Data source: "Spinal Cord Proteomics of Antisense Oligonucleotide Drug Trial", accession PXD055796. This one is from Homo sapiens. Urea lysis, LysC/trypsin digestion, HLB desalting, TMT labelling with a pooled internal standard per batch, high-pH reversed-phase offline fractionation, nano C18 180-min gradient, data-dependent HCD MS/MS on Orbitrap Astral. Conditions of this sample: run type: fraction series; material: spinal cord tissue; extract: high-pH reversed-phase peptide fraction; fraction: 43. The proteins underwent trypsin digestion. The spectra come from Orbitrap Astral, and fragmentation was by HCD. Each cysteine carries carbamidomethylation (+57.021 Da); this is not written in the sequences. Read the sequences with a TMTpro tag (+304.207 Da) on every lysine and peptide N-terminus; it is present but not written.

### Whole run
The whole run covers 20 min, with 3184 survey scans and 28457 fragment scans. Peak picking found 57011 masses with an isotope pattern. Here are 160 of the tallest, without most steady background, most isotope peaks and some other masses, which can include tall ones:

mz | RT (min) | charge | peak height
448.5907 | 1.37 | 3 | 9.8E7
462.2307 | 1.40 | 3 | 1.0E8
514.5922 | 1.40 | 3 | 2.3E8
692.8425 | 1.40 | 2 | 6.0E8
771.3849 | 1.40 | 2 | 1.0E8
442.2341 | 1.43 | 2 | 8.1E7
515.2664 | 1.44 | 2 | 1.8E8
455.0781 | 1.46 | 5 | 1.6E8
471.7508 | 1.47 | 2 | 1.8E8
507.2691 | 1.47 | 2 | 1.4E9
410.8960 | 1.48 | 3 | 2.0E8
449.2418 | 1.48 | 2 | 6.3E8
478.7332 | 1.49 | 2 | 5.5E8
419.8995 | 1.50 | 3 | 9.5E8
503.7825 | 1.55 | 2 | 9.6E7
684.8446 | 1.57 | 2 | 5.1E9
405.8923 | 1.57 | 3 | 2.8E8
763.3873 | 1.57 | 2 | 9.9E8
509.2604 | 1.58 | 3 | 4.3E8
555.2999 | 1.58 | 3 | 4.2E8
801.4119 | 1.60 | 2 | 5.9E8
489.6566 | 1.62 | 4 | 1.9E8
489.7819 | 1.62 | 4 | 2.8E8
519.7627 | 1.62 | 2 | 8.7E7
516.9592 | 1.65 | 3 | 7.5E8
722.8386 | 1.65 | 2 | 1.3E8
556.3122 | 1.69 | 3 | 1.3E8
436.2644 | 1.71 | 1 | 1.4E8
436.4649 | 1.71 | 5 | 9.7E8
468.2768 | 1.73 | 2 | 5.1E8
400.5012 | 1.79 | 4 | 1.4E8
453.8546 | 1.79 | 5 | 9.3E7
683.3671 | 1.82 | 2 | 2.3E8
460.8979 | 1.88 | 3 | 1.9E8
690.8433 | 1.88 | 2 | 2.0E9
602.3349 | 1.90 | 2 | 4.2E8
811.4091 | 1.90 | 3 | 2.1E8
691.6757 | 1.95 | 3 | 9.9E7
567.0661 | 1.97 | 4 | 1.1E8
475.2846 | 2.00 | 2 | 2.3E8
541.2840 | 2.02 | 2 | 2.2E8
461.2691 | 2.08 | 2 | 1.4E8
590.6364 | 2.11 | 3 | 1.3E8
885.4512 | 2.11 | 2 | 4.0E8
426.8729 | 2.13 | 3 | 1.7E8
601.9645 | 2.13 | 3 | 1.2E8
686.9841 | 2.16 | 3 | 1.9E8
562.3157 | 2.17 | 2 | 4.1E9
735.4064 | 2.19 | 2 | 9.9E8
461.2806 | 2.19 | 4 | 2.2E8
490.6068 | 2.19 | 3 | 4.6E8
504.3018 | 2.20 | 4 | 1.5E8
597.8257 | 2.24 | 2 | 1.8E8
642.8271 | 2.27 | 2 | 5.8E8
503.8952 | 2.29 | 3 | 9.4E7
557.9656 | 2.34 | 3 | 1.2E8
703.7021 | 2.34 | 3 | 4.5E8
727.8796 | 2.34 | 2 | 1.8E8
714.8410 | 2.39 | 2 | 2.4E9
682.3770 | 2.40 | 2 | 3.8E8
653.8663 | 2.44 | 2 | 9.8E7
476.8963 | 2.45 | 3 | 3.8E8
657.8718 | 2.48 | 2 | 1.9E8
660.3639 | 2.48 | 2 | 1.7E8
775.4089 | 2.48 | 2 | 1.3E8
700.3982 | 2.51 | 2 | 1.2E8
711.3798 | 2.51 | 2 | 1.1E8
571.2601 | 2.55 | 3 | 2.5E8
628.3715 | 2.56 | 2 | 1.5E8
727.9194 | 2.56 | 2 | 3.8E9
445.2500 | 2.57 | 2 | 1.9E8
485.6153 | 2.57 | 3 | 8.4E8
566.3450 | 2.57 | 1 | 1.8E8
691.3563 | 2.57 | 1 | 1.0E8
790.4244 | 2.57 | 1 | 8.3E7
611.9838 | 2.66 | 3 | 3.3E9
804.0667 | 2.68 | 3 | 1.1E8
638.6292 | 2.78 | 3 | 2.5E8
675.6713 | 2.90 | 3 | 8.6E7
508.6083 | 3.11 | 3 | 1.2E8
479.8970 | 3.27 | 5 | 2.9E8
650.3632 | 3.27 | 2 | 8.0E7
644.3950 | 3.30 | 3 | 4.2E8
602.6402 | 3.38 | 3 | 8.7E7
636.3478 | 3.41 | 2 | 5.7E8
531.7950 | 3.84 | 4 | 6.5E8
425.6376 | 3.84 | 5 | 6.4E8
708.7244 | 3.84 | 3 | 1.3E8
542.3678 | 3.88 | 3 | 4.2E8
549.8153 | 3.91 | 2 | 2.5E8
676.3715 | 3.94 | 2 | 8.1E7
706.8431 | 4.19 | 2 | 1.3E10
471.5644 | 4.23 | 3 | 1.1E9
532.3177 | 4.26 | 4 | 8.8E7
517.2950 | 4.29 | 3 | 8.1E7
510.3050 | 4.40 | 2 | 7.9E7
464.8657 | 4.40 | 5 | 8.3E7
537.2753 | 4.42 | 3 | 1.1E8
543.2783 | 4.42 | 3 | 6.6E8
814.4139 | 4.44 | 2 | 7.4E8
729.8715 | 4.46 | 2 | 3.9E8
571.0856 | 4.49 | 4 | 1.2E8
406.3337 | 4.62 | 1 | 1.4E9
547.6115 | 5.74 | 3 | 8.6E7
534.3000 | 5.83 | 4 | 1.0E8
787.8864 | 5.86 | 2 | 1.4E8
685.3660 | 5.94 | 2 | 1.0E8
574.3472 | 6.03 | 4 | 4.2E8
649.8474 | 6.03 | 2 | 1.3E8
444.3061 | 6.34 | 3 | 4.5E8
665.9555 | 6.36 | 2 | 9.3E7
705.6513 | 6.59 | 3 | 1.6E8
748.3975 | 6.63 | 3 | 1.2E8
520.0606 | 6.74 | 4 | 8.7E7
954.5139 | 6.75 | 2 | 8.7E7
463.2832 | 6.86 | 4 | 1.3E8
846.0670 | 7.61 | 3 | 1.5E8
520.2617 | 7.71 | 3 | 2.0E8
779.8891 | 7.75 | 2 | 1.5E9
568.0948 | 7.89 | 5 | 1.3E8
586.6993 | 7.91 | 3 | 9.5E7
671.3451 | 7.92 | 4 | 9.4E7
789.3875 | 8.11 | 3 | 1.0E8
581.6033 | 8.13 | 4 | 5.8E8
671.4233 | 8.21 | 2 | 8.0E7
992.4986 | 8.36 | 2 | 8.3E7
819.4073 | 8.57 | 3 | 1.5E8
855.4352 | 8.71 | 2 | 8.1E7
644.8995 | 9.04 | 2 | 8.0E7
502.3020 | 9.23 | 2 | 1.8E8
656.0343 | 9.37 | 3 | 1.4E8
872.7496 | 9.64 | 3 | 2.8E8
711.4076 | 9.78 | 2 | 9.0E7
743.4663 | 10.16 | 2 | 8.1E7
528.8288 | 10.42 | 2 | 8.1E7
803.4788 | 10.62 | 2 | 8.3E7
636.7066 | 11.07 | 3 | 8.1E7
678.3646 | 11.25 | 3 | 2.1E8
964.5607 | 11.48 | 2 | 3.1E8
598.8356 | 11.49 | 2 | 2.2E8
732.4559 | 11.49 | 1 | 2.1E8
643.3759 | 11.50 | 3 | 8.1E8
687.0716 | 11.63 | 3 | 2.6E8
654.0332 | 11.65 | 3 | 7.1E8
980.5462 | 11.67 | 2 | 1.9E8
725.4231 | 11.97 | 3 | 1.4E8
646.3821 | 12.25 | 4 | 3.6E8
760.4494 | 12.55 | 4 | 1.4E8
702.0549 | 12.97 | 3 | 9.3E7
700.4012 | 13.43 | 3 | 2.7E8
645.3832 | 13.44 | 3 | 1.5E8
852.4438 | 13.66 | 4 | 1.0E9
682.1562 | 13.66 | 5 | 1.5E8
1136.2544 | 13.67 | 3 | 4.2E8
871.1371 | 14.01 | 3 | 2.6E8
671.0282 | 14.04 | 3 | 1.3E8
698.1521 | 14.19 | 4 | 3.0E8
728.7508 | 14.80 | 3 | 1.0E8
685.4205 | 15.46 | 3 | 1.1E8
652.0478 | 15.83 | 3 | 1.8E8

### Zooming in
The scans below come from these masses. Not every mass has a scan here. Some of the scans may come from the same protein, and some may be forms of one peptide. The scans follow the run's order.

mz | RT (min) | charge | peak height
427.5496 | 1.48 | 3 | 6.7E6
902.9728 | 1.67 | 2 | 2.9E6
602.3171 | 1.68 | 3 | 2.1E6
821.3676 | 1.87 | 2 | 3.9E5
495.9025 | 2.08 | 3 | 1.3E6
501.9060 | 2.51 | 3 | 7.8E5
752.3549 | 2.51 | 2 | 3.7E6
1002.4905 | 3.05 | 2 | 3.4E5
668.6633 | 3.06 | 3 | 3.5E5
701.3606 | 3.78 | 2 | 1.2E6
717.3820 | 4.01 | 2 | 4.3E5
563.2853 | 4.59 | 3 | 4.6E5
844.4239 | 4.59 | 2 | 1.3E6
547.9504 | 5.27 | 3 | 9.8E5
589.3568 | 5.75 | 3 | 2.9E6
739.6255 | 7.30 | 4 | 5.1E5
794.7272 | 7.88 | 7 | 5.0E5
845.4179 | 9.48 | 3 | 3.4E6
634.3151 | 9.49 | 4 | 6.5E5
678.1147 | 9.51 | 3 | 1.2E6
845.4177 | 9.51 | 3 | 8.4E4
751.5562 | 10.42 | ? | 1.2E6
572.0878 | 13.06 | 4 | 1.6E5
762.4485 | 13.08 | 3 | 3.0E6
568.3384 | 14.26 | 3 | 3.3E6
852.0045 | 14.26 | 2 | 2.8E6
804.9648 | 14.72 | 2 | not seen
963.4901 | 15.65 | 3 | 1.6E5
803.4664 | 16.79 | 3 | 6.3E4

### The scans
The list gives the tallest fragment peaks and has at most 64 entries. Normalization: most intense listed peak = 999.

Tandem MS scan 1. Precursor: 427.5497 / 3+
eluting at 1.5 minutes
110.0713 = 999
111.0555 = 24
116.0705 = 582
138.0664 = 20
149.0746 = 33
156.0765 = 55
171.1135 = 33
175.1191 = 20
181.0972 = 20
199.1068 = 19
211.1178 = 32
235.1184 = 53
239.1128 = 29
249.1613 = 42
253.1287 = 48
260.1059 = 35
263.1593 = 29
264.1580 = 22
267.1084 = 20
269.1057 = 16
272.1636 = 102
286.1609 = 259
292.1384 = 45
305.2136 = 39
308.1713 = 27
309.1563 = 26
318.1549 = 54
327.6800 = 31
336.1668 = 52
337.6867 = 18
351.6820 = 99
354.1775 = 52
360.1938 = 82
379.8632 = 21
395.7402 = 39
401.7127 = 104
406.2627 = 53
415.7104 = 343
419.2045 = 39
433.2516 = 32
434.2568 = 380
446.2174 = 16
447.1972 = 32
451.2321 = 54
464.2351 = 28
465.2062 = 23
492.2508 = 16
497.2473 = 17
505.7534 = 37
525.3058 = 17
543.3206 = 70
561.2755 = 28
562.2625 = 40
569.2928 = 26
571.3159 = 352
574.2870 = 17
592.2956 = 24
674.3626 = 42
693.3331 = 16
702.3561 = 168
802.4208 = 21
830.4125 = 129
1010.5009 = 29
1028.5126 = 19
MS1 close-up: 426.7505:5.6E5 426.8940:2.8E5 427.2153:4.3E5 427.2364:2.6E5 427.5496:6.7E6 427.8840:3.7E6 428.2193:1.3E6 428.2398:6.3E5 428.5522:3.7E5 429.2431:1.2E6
Likeliest peptide: unidentified

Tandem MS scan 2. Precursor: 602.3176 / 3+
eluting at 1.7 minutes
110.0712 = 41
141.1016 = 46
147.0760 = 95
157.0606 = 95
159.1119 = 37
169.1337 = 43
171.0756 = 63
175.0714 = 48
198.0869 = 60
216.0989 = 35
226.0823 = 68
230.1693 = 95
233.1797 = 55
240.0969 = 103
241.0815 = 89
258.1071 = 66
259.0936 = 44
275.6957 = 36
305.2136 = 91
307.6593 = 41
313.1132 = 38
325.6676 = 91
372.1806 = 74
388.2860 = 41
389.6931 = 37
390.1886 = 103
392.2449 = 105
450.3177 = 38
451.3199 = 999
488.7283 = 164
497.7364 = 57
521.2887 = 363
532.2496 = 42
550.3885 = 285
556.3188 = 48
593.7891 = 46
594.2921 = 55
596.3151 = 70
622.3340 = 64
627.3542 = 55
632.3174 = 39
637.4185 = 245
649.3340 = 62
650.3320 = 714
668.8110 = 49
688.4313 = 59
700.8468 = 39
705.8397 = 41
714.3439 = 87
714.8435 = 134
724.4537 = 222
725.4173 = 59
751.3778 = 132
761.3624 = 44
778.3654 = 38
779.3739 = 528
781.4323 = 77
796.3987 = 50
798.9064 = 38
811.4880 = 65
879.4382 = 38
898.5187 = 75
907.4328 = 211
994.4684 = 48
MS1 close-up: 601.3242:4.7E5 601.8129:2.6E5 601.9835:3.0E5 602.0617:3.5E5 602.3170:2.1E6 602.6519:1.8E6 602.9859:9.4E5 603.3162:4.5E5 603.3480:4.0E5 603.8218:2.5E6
Likeliest peptide: SEEEQSSSSVK 0.99
Protein: Heterogeneous nuclear ribonucleoproteins C1/C2 (HNRNPC, P07910)
Peak annotations:
147.0760 int SS-28
157.0606 int SS-18
175.0714 int SS
198.0869 int QS-18
216.0989 int QS
240.0969 int EQ-18
241.0815 int EE-18
258.1071 int EQ
259.0936 int EE
275.6957 y2^2
305.2136 intact tag
392.2449 b1
451.3199 y1
521.2887 b2
550.3885 y2
596.3151 p-18^3
622.3340 a3
632.3174 b3-18
637.4185 y3
650.3320 b3
724.4537 y4
751.3778 a4
761.3624 b4-18
779.3739 b4
811.4880 y5
879.4382 a5
898.5187 y6
907.4328 b5
994.4684 b6

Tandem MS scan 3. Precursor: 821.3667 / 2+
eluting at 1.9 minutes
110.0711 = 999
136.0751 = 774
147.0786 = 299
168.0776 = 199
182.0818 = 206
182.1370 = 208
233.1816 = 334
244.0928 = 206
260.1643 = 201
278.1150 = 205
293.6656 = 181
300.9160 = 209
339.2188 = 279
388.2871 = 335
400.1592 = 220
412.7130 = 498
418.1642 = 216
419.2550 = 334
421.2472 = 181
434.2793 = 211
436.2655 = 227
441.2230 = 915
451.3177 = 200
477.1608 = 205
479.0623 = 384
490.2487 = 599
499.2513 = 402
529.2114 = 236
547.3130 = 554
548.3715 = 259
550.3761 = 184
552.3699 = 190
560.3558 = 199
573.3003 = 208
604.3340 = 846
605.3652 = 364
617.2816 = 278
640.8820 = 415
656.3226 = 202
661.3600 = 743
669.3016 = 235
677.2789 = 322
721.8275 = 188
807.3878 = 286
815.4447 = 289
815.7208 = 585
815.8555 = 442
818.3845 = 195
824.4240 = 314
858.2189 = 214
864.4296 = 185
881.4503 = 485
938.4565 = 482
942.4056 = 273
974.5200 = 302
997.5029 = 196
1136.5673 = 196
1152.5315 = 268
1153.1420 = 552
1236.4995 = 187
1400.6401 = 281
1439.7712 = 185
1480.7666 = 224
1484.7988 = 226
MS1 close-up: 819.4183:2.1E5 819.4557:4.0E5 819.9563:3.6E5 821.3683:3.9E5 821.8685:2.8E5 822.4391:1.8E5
Likeliest peptide: NQGGYGGSSSSSSY 0.99
Protein: Heterogeneous nuclear ribonucleoprotein A1 (HNRNPA1, P09651) (or a close relative)
Peak annotations:
136.0751 imm Y
182.0818 y1
278.1150 int GGY
419.2550 b1
547.3130 b2
604.3340 b3
661.3600 b4
807.3878 b5-17
824.4240 b5
864.4296 b6-17
881.4503 b6
938.4565 b7

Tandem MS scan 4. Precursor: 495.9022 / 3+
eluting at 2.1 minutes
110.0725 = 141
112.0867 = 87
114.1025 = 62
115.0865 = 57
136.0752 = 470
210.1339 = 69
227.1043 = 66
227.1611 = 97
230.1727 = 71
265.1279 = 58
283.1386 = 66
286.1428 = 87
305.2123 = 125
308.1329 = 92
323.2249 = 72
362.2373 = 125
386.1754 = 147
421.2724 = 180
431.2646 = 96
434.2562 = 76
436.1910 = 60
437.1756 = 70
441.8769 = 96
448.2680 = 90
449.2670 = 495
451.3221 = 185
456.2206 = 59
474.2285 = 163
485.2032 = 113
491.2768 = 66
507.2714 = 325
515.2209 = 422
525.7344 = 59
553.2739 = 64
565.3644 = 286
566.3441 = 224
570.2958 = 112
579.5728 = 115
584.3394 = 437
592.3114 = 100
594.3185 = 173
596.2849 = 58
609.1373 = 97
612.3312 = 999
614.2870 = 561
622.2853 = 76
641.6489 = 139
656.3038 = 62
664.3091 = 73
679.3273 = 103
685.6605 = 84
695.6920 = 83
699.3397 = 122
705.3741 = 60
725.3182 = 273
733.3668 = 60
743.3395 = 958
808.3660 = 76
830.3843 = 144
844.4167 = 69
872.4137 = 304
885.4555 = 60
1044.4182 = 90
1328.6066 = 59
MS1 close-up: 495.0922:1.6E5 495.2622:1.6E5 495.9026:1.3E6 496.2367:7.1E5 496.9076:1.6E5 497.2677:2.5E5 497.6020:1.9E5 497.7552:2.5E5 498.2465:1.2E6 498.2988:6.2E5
Likeliest peptide: GSYMEVED[-18.0106]NR 0.85
Protein: Aquaporin-4 (AQP4, P55087)
Peak annotations:
112.0867 imm R-17
136.0752 imm Y
305.2123 intact tag
362.2373 b1
386.1754 y3
421.2724 a2
431.2646 b2-18
449.2670 b2
515.2209 y4
584.3394 a3
594.3185 b3-18
596.2849 y5-18
612.3312 b3
614.2870 y5
725.3182 y6-18
743.3395 y6
844.4167 a5
872.4137 b5

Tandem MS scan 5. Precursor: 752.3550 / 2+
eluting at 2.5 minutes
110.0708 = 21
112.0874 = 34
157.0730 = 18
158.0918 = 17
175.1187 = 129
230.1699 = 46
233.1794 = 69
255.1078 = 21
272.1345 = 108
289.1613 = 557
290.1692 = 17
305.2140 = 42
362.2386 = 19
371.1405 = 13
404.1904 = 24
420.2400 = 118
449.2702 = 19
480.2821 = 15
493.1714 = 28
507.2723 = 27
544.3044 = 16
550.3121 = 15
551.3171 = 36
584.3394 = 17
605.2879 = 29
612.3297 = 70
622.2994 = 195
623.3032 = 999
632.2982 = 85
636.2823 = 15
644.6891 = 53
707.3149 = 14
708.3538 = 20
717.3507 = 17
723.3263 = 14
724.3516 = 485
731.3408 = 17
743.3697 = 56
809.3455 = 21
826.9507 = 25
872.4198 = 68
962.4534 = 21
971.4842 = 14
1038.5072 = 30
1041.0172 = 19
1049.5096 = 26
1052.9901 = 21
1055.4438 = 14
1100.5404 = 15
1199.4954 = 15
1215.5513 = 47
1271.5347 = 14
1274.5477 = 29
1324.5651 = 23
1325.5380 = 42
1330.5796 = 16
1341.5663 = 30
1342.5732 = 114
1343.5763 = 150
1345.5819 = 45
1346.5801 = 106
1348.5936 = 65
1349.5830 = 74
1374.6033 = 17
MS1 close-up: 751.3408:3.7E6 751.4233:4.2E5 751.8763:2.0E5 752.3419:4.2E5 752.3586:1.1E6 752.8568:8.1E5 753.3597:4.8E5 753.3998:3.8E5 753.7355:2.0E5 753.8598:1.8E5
Against scan 4, the neutral mass is about 18.01 Da heavier. Shared peaks include that scan's b1, b2, b3 and b5. Moved by the same mass: that scan's y3 to 404.1904, y5 to 632.2982.
Likeliest peptide: GSYMEVEDNR 0.99
Protein: Aquaporin-4 (AQP4, P55087)
Peak annotations:
112.0874 imm R-17
158.0918 y1-17
175.1187 y1
272.1345 y2-17
289.1613 y2
305.2140 intact tag
362.2386 b1
404.1904 y3
449.2702 b2
584.3394 a3
612.3297 b3
632.2982 y5
743.3697 b4
872.4198 b5
971.4842 b6
1055.4438 y8
1215.5513 b8

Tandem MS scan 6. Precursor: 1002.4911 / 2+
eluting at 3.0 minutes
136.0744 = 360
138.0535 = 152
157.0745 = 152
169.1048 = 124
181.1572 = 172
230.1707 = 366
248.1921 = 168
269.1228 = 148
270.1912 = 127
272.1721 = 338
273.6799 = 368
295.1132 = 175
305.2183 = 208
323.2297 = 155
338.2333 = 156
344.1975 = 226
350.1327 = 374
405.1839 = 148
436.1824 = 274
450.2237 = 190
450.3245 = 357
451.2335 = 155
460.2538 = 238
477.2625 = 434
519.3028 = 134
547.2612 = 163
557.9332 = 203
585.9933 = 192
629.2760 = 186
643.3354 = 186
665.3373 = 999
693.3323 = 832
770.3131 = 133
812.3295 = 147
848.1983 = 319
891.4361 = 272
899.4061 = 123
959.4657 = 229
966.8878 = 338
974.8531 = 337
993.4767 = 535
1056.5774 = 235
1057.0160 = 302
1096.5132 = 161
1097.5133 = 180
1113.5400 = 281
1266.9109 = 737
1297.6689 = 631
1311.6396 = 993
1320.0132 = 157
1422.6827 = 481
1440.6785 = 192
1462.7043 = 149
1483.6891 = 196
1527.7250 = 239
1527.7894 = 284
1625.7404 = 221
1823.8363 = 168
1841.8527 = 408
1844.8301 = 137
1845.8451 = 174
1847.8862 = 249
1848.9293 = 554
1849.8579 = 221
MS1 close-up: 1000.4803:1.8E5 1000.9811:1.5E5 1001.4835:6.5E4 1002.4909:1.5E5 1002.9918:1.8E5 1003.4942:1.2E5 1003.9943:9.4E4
Likeliest peptide: GDSEPTPGCSGLGPGGVR 0.90
Protein: tRNA-splicing endonuclease subunit Sen15 (TSEN15, Q8WW01)
Peak annotations:
269.1228 int GPGG
477.2625 b2
665.3373 a4
693.3323 b4
891.4361 b6
959.4657 y10
993.4767 p-18^2
1096.5132 y12-17
1097.5133 y12-17 M+1
1113.5400 y12
1311.6396 y14
1422.6827 y15-18
1440.6785 y15
1527.7250 y16

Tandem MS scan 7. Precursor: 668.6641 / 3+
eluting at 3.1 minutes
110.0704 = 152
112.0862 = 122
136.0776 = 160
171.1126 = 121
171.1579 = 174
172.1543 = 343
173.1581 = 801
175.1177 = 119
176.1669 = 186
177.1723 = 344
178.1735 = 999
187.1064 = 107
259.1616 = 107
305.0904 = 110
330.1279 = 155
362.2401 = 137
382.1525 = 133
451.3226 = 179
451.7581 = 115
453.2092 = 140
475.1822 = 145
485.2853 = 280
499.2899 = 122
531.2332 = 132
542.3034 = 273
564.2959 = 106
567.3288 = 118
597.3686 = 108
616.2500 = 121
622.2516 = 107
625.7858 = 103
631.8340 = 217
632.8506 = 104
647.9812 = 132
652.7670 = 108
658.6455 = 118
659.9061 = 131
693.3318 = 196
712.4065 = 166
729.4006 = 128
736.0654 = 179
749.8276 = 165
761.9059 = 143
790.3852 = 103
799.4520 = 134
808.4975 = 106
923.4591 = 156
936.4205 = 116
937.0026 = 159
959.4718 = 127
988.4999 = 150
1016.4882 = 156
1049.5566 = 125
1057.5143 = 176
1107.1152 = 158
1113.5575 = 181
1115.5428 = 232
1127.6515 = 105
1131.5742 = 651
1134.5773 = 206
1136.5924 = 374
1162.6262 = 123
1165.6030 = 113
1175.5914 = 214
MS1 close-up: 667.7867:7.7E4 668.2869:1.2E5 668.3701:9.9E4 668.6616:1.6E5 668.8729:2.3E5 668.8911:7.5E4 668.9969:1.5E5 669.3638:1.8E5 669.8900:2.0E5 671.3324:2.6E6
The same neutral mass as scan 6, at another charge and at about the same time. Shared peaks include that scan's b4, y10 and y12.
Likeliest peptide: GDSEPTPGCSGLGPGGVR 0.99
Protein: tRNA-splicing endonuclease subunit Sen15 (TSEN15, Q8WW01)
Peak annotations:
112.0862 imm R-17
175.1177 y1
362.2401 b1
485.2853 y5
542.3034 y6
564.2959 b3
693.3318 b4
712.4065 y8
790.3852 b5
799.4520 y9
959.4718 y10
988.4999 b7
1016.4882 y11
1113.5575 y12

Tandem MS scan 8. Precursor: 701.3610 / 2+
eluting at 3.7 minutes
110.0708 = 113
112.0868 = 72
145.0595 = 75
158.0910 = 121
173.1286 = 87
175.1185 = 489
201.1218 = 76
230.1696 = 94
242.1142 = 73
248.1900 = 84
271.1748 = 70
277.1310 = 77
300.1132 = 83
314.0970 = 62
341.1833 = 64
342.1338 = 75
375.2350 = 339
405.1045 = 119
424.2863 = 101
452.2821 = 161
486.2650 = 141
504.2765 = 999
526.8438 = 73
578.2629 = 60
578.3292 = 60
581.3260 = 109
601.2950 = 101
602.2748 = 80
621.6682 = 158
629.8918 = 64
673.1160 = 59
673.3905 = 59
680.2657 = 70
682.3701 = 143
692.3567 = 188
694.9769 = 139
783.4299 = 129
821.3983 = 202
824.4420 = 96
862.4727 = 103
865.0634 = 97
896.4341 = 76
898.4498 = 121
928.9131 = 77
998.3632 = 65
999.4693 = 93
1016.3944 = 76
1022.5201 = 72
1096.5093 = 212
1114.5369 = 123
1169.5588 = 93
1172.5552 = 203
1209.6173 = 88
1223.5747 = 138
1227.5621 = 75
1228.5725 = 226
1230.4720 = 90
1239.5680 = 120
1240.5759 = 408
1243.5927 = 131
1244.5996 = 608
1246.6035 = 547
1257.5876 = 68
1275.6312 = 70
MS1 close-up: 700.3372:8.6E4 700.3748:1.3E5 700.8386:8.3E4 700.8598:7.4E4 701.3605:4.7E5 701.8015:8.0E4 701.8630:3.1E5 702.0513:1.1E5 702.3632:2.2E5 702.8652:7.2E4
Likeliest peptide: FETTDESLR 0.99
Protein: Heterogeneous nuclear ribonucleoprotein A1 (HNRNPA1, P09651) (or a close relative)
Peak annotations:
112.0868 imm R-17
158.0910 y1-17
173.1286 int SL-28
175.1185 y1
201.1218 int SL
271.1748 y2-17
375.2350 y3
424.2863 a1
452.2821 b1
486.2650 y4-18
504.2765 y4
581.3260 b2
601.2950 y5-18
602.2748 y5-17
682.3701 b3
692.3567 p-18^2
821.3983 y7
898.4498 b5
1096.5093 b7-18

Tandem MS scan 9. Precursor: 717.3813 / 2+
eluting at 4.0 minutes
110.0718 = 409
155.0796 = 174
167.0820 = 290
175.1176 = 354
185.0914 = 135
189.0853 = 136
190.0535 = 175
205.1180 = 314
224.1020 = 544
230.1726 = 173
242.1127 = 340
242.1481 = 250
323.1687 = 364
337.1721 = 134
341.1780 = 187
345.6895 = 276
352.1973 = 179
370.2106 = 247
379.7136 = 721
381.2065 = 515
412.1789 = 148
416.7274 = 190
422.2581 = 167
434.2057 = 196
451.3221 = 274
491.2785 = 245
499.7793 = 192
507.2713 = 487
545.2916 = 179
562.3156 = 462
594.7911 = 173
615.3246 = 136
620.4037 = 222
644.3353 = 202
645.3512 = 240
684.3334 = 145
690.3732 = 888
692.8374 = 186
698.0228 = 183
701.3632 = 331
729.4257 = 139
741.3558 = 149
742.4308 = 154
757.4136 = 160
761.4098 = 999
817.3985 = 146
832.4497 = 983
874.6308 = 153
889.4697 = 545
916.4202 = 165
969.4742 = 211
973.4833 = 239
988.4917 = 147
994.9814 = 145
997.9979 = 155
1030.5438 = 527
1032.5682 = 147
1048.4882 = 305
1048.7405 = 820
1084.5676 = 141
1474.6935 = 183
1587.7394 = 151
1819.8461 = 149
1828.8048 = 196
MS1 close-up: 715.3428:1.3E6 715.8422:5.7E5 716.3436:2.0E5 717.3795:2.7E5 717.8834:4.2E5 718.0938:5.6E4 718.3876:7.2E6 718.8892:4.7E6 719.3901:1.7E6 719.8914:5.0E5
Likeliest peptide: GEAQAAGPSGVSV 0.99
Protein: Kelch repeat and BTB domain-containing protein 11 (KBTBD11, O94819)
Peak annotations:
205.1180 y2
224.1020 int GPS-18
242.1127 int GPS
491.2785 b2
545.2916 y6
562.3156 b3
690.3732 b4
761.4098 b5
832.4497 b6
889.4697 b7

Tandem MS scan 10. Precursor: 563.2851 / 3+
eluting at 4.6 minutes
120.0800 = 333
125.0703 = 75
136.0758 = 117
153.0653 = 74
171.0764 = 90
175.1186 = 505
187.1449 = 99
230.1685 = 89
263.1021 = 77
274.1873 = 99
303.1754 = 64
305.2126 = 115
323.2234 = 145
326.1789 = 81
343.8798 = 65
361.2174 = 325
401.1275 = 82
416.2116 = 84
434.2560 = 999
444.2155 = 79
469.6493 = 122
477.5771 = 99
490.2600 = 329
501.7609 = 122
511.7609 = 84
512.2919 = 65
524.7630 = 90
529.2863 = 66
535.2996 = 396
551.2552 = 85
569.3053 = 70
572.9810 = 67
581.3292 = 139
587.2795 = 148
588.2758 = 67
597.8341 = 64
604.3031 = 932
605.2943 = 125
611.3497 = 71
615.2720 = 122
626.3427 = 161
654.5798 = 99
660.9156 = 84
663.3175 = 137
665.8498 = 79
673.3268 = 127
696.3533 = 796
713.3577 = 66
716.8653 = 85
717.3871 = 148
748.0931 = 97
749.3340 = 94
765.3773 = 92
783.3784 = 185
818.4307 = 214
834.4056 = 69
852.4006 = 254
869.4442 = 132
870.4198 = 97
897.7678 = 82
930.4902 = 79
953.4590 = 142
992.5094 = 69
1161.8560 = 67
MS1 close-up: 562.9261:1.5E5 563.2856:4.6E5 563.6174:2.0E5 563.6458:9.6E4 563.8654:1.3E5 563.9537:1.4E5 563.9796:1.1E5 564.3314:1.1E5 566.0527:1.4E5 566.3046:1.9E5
Likeliest peptide: EFDSSTLNESVR 0.99
Protein: Protein YIPF6 (YIPF6, Q96EC8)
Peak annotations:
120.0800 imm F
175.1186 y1
263.1021 int FD
274.1873 y2
305.2126 intact tag
361.2174 y3
416.2116 int STLN
434.2560 b1
490.2600 y4
581.3292 b2
587.2795 y5-17
604.3031 y5
696.3533 b3
717.3871 y6
765.3773 b4-18
783.3784 b4
818.4307 y7
852.4006 b5-18
870.4198 b5
953.4590 b6-18
992.5094 y9

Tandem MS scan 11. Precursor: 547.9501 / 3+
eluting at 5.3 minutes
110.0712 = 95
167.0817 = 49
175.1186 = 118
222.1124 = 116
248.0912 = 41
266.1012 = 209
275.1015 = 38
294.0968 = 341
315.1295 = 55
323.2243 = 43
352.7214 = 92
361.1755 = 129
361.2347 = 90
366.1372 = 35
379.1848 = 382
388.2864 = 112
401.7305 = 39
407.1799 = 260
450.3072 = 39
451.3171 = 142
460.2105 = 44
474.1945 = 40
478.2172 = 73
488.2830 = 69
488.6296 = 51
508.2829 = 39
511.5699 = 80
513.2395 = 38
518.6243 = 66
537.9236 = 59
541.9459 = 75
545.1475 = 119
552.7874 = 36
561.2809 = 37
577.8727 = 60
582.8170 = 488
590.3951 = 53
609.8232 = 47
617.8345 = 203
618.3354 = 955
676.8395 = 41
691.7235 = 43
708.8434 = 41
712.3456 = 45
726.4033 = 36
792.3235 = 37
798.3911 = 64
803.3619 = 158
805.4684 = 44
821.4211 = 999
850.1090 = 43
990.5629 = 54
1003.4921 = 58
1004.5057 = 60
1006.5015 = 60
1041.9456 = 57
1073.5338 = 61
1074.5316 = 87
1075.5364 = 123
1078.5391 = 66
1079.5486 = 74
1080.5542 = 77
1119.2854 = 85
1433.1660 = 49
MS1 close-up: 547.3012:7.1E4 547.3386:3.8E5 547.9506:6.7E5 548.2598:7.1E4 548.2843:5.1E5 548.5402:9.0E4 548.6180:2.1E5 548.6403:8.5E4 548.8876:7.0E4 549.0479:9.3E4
Likeliest peptide: no confident match

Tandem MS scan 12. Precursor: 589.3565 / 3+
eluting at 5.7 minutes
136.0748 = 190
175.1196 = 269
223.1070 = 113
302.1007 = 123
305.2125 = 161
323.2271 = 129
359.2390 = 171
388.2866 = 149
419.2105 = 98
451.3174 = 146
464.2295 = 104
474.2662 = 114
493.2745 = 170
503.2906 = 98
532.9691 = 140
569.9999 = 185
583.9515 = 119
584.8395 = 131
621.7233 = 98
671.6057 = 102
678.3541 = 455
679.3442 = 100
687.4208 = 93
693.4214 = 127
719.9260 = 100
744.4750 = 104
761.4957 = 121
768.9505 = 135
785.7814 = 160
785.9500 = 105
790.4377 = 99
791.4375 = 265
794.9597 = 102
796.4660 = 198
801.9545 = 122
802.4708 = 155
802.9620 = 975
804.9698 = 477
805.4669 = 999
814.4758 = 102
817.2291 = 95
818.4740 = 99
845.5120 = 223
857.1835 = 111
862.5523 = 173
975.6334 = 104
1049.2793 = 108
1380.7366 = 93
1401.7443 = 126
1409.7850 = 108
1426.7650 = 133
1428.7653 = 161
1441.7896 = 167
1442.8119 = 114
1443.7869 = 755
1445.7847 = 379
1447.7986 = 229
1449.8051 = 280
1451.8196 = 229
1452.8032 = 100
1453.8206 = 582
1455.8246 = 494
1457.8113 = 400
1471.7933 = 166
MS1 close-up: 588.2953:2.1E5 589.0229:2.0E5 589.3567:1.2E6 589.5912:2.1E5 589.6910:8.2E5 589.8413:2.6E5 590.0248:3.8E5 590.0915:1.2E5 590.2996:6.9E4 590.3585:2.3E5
Likeliest peptide: GMANLLTGPKR 0.99
Protein: Synaptic vesicle membrane protein VAT-1 homolog (VAT1, Q99536)
Peak annotations:
175.1196 y1
305.2125 intact tag
493.2745 b2
678.3541 b4
744.4750 y4-17
761.4957 y4
791.4375 b5
796.4660 b10^2
845.5120 y5-17
862.5523 y5
975.6334 y6

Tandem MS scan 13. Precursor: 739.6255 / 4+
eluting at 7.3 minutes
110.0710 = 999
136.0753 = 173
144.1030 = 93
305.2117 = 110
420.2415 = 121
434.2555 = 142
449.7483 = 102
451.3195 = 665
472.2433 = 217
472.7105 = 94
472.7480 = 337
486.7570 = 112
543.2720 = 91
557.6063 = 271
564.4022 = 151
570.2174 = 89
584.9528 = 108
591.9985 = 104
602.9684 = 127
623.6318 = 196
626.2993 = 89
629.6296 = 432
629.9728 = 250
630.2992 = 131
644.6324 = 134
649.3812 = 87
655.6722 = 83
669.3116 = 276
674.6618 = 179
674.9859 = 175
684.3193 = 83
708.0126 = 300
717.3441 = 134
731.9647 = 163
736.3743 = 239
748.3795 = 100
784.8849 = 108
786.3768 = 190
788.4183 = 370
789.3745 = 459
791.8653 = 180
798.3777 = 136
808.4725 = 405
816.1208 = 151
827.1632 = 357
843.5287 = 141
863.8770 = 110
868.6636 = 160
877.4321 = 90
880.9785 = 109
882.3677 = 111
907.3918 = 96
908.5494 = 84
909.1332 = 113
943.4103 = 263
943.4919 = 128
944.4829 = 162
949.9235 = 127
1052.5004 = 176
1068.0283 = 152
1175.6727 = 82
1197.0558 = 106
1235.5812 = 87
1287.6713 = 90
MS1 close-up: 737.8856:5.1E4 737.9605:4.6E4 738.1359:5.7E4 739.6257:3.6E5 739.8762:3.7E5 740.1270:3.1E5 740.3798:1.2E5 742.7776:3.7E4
Likeliest peptide: EN[+0.9840]GVTHPIDYHTTDYVDEIK 0.85
Protein: Synaptic vesicle membrane protein VAT-1 homolog (VAT1, Q99536)
Peak annotations:
110.0710 imm H
136.0753 imm Y
305.2117 intact tag
434.2555 b1
451.3195 y1
472.2433 b6^2
564.4022 y2
784.8849 b11^2
808.4725 y4

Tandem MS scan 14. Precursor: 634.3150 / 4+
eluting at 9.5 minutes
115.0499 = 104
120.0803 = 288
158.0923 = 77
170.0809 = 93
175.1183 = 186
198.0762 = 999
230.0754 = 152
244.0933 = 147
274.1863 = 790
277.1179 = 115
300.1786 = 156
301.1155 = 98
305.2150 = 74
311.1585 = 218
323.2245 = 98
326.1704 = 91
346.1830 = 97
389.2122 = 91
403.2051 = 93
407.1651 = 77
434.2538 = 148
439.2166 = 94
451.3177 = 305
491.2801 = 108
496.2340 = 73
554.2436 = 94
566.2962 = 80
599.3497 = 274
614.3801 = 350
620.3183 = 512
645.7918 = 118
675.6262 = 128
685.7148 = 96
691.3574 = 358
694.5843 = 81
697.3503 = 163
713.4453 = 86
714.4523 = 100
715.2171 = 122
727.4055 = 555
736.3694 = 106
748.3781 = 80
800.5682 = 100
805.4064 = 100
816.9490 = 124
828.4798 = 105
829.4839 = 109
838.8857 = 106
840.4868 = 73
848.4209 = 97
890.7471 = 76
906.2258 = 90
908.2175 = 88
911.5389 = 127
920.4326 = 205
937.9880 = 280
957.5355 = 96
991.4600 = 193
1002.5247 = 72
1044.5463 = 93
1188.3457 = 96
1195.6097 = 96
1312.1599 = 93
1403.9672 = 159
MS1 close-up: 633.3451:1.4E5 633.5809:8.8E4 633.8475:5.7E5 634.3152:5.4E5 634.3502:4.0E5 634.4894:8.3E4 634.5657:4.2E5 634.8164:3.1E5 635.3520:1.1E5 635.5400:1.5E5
Likeliest peptide: EGEAGGDAGQGGGFEALGAPLDVR 0.99
Protein: Kelch repeat and BTB domain-containing protein 11 (KBTBD11, O94819)
Peak annotations:
115.0499 int GG
120.0803 imm F
158.0923 y1-17
175.1183 y1
230.0754 int GGD
244.0933 int GDA
274.1863 y2
277.1179 int FE
300.1786 y5^2
301.1155 int AGGD
305.2150 intact tag
326.1704 int PLD
389.2122 y3
434.2538 b1
491.2801 b2
599.3497 y5
620.3183 b3
691.3574 b4
727.4055 y7
748.3781 b5
805.4064 b6
840.4868 y8
911.5389 y9
920.4326 b7
991.4600 b8

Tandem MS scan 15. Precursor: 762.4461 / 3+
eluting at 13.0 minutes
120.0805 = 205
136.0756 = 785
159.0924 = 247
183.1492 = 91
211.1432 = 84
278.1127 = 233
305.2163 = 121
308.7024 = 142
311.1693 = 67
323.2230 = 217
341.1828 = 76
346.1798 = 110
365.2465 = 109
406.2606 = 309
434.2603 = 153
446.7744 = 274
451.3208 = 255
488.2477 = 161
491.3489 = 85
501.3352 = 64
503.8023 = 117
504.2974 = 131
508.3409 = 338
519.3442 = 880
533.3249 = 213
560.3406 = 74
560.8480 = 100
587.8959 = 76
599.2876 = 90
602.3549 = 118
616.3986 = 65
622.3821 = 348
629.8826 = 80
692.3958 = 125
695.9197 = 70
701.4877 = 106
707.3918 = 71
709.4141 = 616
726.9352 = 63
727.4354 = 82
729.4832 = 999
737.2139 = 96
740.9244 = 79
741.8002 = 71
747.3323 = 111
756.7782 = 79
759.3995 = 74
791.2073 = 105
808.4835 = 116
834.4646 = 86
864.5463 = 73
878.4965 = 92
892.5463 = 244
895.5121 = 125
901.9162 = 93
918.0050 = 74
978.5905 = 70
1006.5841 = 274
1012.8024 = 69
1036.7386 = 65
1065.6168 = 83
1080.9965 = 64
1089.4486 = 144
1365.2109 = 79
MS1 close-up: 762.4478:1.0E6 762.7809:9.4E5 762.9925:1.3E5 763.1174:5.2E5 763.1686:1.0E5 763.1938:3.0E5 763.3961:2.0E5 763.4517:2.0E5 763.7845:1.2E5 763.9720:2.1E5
Likeliest peptide: TIPLYNLTGLSVSNGK 0.99
Protein: Unconventional myosin-Id (MYO1D, O94832)
Peak annotations:
136.0756 imm Y
183.1492 int IP-28
211.1432 int IP
278.1127 int YN
305.2163 intact tag
406.2606 b1
451.3208 y1
488.2477 int PLYN
491.3489 a2
501.3352 b2-18
508.3409 y2
519.3442 b2
616.3986 b3
622.3821 y3
692.3958 y4-17
701.4877 a4
709.4141 y4
729.4832 b4
756.7782 p-17^3
808.4835 y5
864.5463 a5
878.4965 y6-17
892.5463 b5
895.5121 y6
978.5905 a6
1006.5841 b6
1065.6168 y8

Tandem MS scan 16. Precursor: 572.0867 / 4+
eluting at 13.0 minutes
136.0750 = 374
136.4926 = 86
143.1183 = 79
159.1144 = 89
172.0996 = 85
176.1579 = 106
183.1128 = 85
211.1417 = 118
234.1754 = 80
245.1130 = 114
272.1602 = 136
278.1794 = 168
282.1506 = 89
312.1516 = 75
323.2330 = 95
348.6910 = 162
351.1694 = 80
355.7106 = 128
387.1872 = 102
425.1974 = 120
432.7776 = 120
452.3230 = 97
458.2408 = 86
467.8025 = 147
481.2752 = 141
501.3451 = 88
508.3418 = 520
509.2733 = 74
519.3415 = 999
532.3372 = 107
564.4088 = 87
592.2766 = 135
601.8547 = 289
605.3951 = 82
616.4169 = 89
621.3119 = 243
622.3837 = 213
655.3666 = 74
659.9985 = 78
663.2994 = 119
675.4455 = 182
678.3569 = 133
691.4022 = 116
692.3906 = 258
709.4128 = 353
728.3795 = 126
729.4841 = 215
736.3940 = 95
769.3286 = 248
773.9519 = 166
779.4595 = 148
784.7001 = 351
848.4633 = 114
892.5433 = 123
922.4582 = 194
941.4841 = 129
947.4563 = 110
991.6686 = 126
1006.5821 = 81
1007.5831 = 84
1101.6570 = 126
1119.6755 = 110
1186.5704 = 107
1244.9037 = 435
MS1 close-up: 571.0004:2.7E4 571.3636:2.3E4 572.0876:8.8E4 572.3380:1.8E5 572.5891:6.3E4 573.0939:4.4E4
The same neutral mass as scan 15, in a different charge state and at about the same time. Shared peaks include scan 15's b2, b4, b5, b6, y2, y3 and y4.
Likeliest peptide: TIPLYNLTGLSVSNGK 0.99
Protein: Unconventional myosin-Id (MYO1D, O94832)
Peak annotations:
136.0750 imm Y
272.1602 int LTG
501.3451 b2-18
508.3418 y2
519.3415 b2
622.3837 y3
691.4022 y4-18
692.3906 y4-17
709.4128 y4
729.4841 b4
892.5433 b5
1006.5821 b6
1007.5831 b6 M+1
1101.6570 b7-18
1119.6755 b7

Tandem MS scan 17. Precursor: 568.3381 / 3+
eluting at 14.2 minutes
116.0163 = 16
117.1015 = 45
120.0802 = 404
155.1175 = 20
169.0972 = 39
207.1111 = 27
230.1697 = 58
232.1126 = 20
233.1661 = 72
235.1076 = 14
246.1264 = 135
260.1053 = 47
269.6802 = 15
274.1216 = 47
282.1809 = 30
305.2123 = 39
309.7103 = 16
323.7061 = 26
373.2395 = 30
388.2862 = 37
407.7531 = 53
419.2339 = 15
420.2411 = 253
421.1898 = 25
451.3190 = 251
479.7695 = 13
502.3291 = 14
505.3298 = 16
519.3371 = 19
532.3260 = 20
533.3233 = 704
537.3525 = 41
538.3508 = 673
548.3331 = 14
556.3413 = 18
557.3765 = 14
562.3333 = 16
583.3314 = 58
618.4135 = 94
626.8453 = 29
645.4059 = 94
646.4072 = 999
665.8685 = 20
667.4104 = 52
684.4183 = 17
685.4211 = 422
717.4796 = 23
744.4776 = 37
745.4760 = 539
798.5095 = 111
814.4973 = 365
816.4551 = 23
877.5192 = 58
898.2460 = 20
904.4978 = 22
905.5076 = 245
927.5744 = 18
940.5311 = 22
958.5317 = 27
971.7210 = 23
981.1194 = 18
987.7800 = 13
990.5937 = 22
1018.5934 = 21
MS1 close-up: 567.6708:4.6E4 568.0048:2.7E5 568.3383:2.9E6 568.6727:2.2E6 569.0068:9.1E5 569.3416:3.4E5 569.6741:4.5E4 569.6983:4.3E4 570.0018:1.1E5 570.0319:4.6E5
Likeliest peptide: DLIVCLFSK 0.99
Protein: Unconventional myosin-Id (MYO1D, O94832)
Peak annotations:
120.0802 imm F
207.1111 int FS-28
232.1126 int VC-28
235.1076 int FS
246.1264 int CL-28
260.1053 int VC
269.6802 y2^2
274.1216 int CL
305.2123 intact tag
420.2411 b1
421.1898 int CLF
451.3190 y1
479.7695 y5^2
505.3298 a2
533.3233 b2
538.3508 y2
562.3333 p-18^3
618.4135 a3
646.4072 b3
667.4104 y3-18
685.4211 y3
717.4796 a4
745.4760 b4
798.5095 y4
905.5076 b5
940.5311 y5-18
958.5317 y5
990.5937 a6
1018.5934 b6

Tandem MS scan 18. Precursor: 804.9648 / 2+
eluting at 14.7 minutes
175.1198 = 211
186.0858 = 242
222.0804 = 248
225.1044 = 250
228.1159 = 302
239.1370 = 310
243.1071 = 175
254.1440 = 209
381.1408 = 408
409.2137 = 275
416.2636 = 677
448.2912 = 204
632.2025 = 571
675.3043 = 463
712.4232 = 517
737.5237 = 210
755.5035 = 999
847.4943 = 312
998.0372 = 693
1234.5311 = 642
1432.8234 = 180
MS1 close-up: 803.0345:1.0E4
Likeliest peptide: unassigned

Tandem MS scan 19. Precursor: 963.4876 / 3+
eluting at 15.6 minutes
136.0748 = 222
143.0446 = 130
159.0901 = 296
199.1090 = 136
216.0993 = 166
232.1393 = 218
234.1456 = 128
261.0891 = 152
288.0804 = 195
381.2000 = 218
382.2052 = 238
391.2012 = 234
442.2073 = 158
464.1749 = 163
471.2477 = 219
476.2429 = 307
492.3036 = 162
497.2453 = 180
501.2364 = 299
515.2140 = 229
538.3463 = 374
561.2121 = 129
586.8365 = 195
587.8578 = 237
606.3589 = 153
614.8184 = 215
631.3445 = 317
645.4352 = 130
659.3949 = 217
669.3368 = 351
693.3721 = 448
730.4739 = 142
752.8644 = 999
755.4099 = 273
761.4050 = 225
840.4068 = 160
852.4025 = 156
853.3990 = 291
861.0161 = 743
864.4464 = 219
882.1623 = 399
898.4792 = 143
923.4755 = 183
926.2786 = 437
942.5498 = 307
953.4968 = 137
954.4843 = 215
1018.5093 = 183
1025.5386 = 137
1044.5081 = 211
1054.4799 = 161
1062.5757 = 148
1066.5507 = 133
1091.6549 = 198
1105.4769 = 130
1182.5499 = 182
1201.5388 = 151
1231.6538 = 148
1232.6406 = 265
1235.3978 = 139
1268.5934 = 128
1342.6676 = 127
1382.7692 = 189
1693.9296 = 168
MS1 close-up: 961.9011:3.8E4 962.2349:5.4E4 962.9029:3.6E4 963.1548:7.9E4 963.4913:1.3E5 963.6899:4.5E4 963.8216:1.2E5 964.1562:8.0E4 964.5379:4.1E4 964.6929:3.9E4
Likeliest peptide: GCGLCVLYNYLFVAGGVAPAGPDGR isolated at M+1 0.45
Protein: Kelch repeat and BTB domain-containing protein 11 (KBTBD11, O94819), if the peptide is right
Peak annotations:
136.0748 imm Y
232.1393 y2
501.2364 y5
669.3368 y7
852.4025 b5
853.3990 b5 M+1
953.4968 y11

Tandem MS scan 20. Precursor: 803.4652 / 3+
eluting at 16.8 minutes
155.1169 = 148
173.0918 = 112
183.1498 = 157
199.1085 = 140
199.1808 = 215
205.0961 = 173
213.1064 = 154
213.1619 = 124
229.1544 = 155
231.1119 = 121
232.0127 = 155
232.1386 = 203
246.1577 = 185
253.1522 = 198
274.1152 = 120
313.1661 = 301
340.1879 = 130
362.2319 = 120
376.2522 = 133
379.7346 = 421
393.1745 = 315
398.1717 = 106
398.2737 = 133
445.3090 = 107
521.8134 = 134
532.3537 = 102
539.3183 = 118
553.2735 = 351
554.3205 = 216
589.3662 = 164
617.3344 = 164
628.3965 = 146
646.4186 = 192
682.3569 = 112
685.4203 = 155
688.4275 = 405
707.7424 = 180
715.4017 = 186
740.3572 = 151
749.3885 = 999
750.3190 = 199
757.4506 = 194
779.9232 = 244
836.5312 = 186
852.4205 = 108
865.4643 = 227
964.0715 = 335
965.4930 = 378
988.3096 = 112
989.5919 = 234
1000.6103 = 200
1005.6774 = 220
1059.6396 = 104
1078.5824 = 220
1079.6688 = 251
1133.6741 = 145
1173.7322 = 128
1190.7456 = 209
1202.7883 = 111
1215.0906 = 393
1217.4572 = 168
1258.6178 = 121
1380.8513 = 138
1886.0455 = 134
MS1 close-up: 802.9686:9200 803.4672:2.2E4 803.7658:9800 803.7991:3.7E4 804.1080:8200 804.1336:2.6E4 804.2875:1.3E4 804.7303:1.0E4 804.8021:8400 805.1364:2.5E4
Likeliest peptide: VQGVSLTALRLLLADAYSGR isolated at M+1 0.85
Protein: Kelch repeat and BTB domain-containing protein 11 (KBTBD11, O94819)
Peak annotations:
232.1386 y2
553.2735 y5
589.3662 b3
688.4275 b4
757.4506 b5-18
852.4205 y8
965.4930 y9
989.5919 b7
1078.5824 y10
1173.7322 b9

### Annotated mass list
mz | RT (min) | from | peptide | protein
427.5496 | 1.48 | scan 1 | unknown | -
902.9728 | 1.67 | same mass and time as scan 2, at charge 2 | SEEEQSSSSVK | HNRNPC
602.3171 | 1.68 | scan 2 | SEEEQSSSSVK | HNRNPC
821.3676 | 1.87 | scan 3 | NQGGYGGSSSSSSY | HNRNPA1 (or a close relative)
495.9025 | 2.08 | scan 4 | GSYMEVED[-18.0106]NR | AQP4
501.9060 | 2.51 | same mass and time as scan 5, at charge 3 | GSYMEVEDNR | AQP4
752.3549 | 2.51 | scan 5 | GSYMEVEDNR | AQP4
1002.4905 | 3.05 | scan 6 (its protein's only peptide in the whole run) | GDSEPTPGCSGLGPGGVR | TSEN15 (rests on one peptide)
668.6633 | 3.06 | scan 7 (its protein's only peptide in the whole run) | GDSEPTPGCSGLGPGGVR | TSEN15 (rests on one peptide)
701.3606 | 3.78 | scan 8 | FETTDESLR | HNRNPA1 (or a close relative)
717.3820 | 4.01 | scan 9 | GEAQAAGPSGVSV | KBTBD11
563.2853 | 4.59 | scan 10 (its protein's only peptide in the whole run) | EFDSSTLNESVR | YIPF6 (rests on one peptide)
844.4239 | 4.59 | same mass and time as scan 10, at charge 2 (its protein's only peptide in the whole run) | EFDSSTLNESVR | YIPF6 (rests on one peptide)
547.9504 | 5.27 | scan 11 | unknown | -
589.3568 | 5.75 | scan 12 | GMANLLTGPKR | VAT1
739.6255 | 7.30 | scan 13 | EN[+0.9840]GVTHPIDYHTTDYVDEIK | VAT1
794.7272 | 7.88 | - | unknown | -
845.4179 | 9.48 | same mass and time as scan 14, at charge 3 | EGEAGGDAGQGGGFEALGAPLDVR | KBTBD11
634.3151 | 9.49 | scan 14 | EGEAGGDAGQGGGFEALGAPLDVR | KBTBD11
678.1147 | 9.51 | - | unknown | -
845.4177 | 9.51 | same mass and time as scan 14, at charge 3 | EGEAGGDAGQGGGFEALGAPLDVR | KBTBD11
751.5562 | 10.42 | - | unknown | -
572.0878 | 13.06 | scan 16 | TIPLYNLTGLSVSNGK | MYO1D
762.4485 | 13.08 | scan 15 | TIPLYNLTGLSVSNGK | MYO1D
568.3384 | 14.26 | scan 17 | DLIVCLFSK | MYO1D
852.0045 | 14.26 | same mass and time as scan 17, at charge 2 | DLIVCLFSK | MYO1D
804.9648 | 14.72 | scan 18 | unknown | -
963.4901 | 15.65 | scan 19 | GCGLCVLYNYLFVAGGVAPAGPDGR isolated at M+1 (only a guess) | KBTBD11, if the peptide is right
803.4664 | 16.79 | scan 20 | VQGVSLTALRLLLADAYSGR isolated at M+1 | KBTBD11

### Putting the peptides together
- Scans 3 and 8: 2 peptides of Heterogeneous nuclear ribonucleoprotein A1 (HNRNPA1, P09651). These scans cover residues 23-31 and 353-366 of its 372 residues. Each could also come from a close relative.
- Scans 9, 14 and 20: 3 peptides of Kelch repeat and BTB domain-containing protein 11 (KBTBD11, O94819). These scans cover residues 176-195, 512-524 and 578-601 of its 623 residues. Scan 19 may belong here too.
- Scans 12 and 13: 2 peptides of Synaptic vesicle membrane protein VAT-1 homolog (VAT1, Q99536). These scans cover residues 231-250 and 286-296 of its 393 residues.
- Scans 15, 16 and 17: 2 peptides of Unconventional myosin-Id (MYO1D, O94832). These scans cover residues 898-913 and 926-934 of its 1006 residues.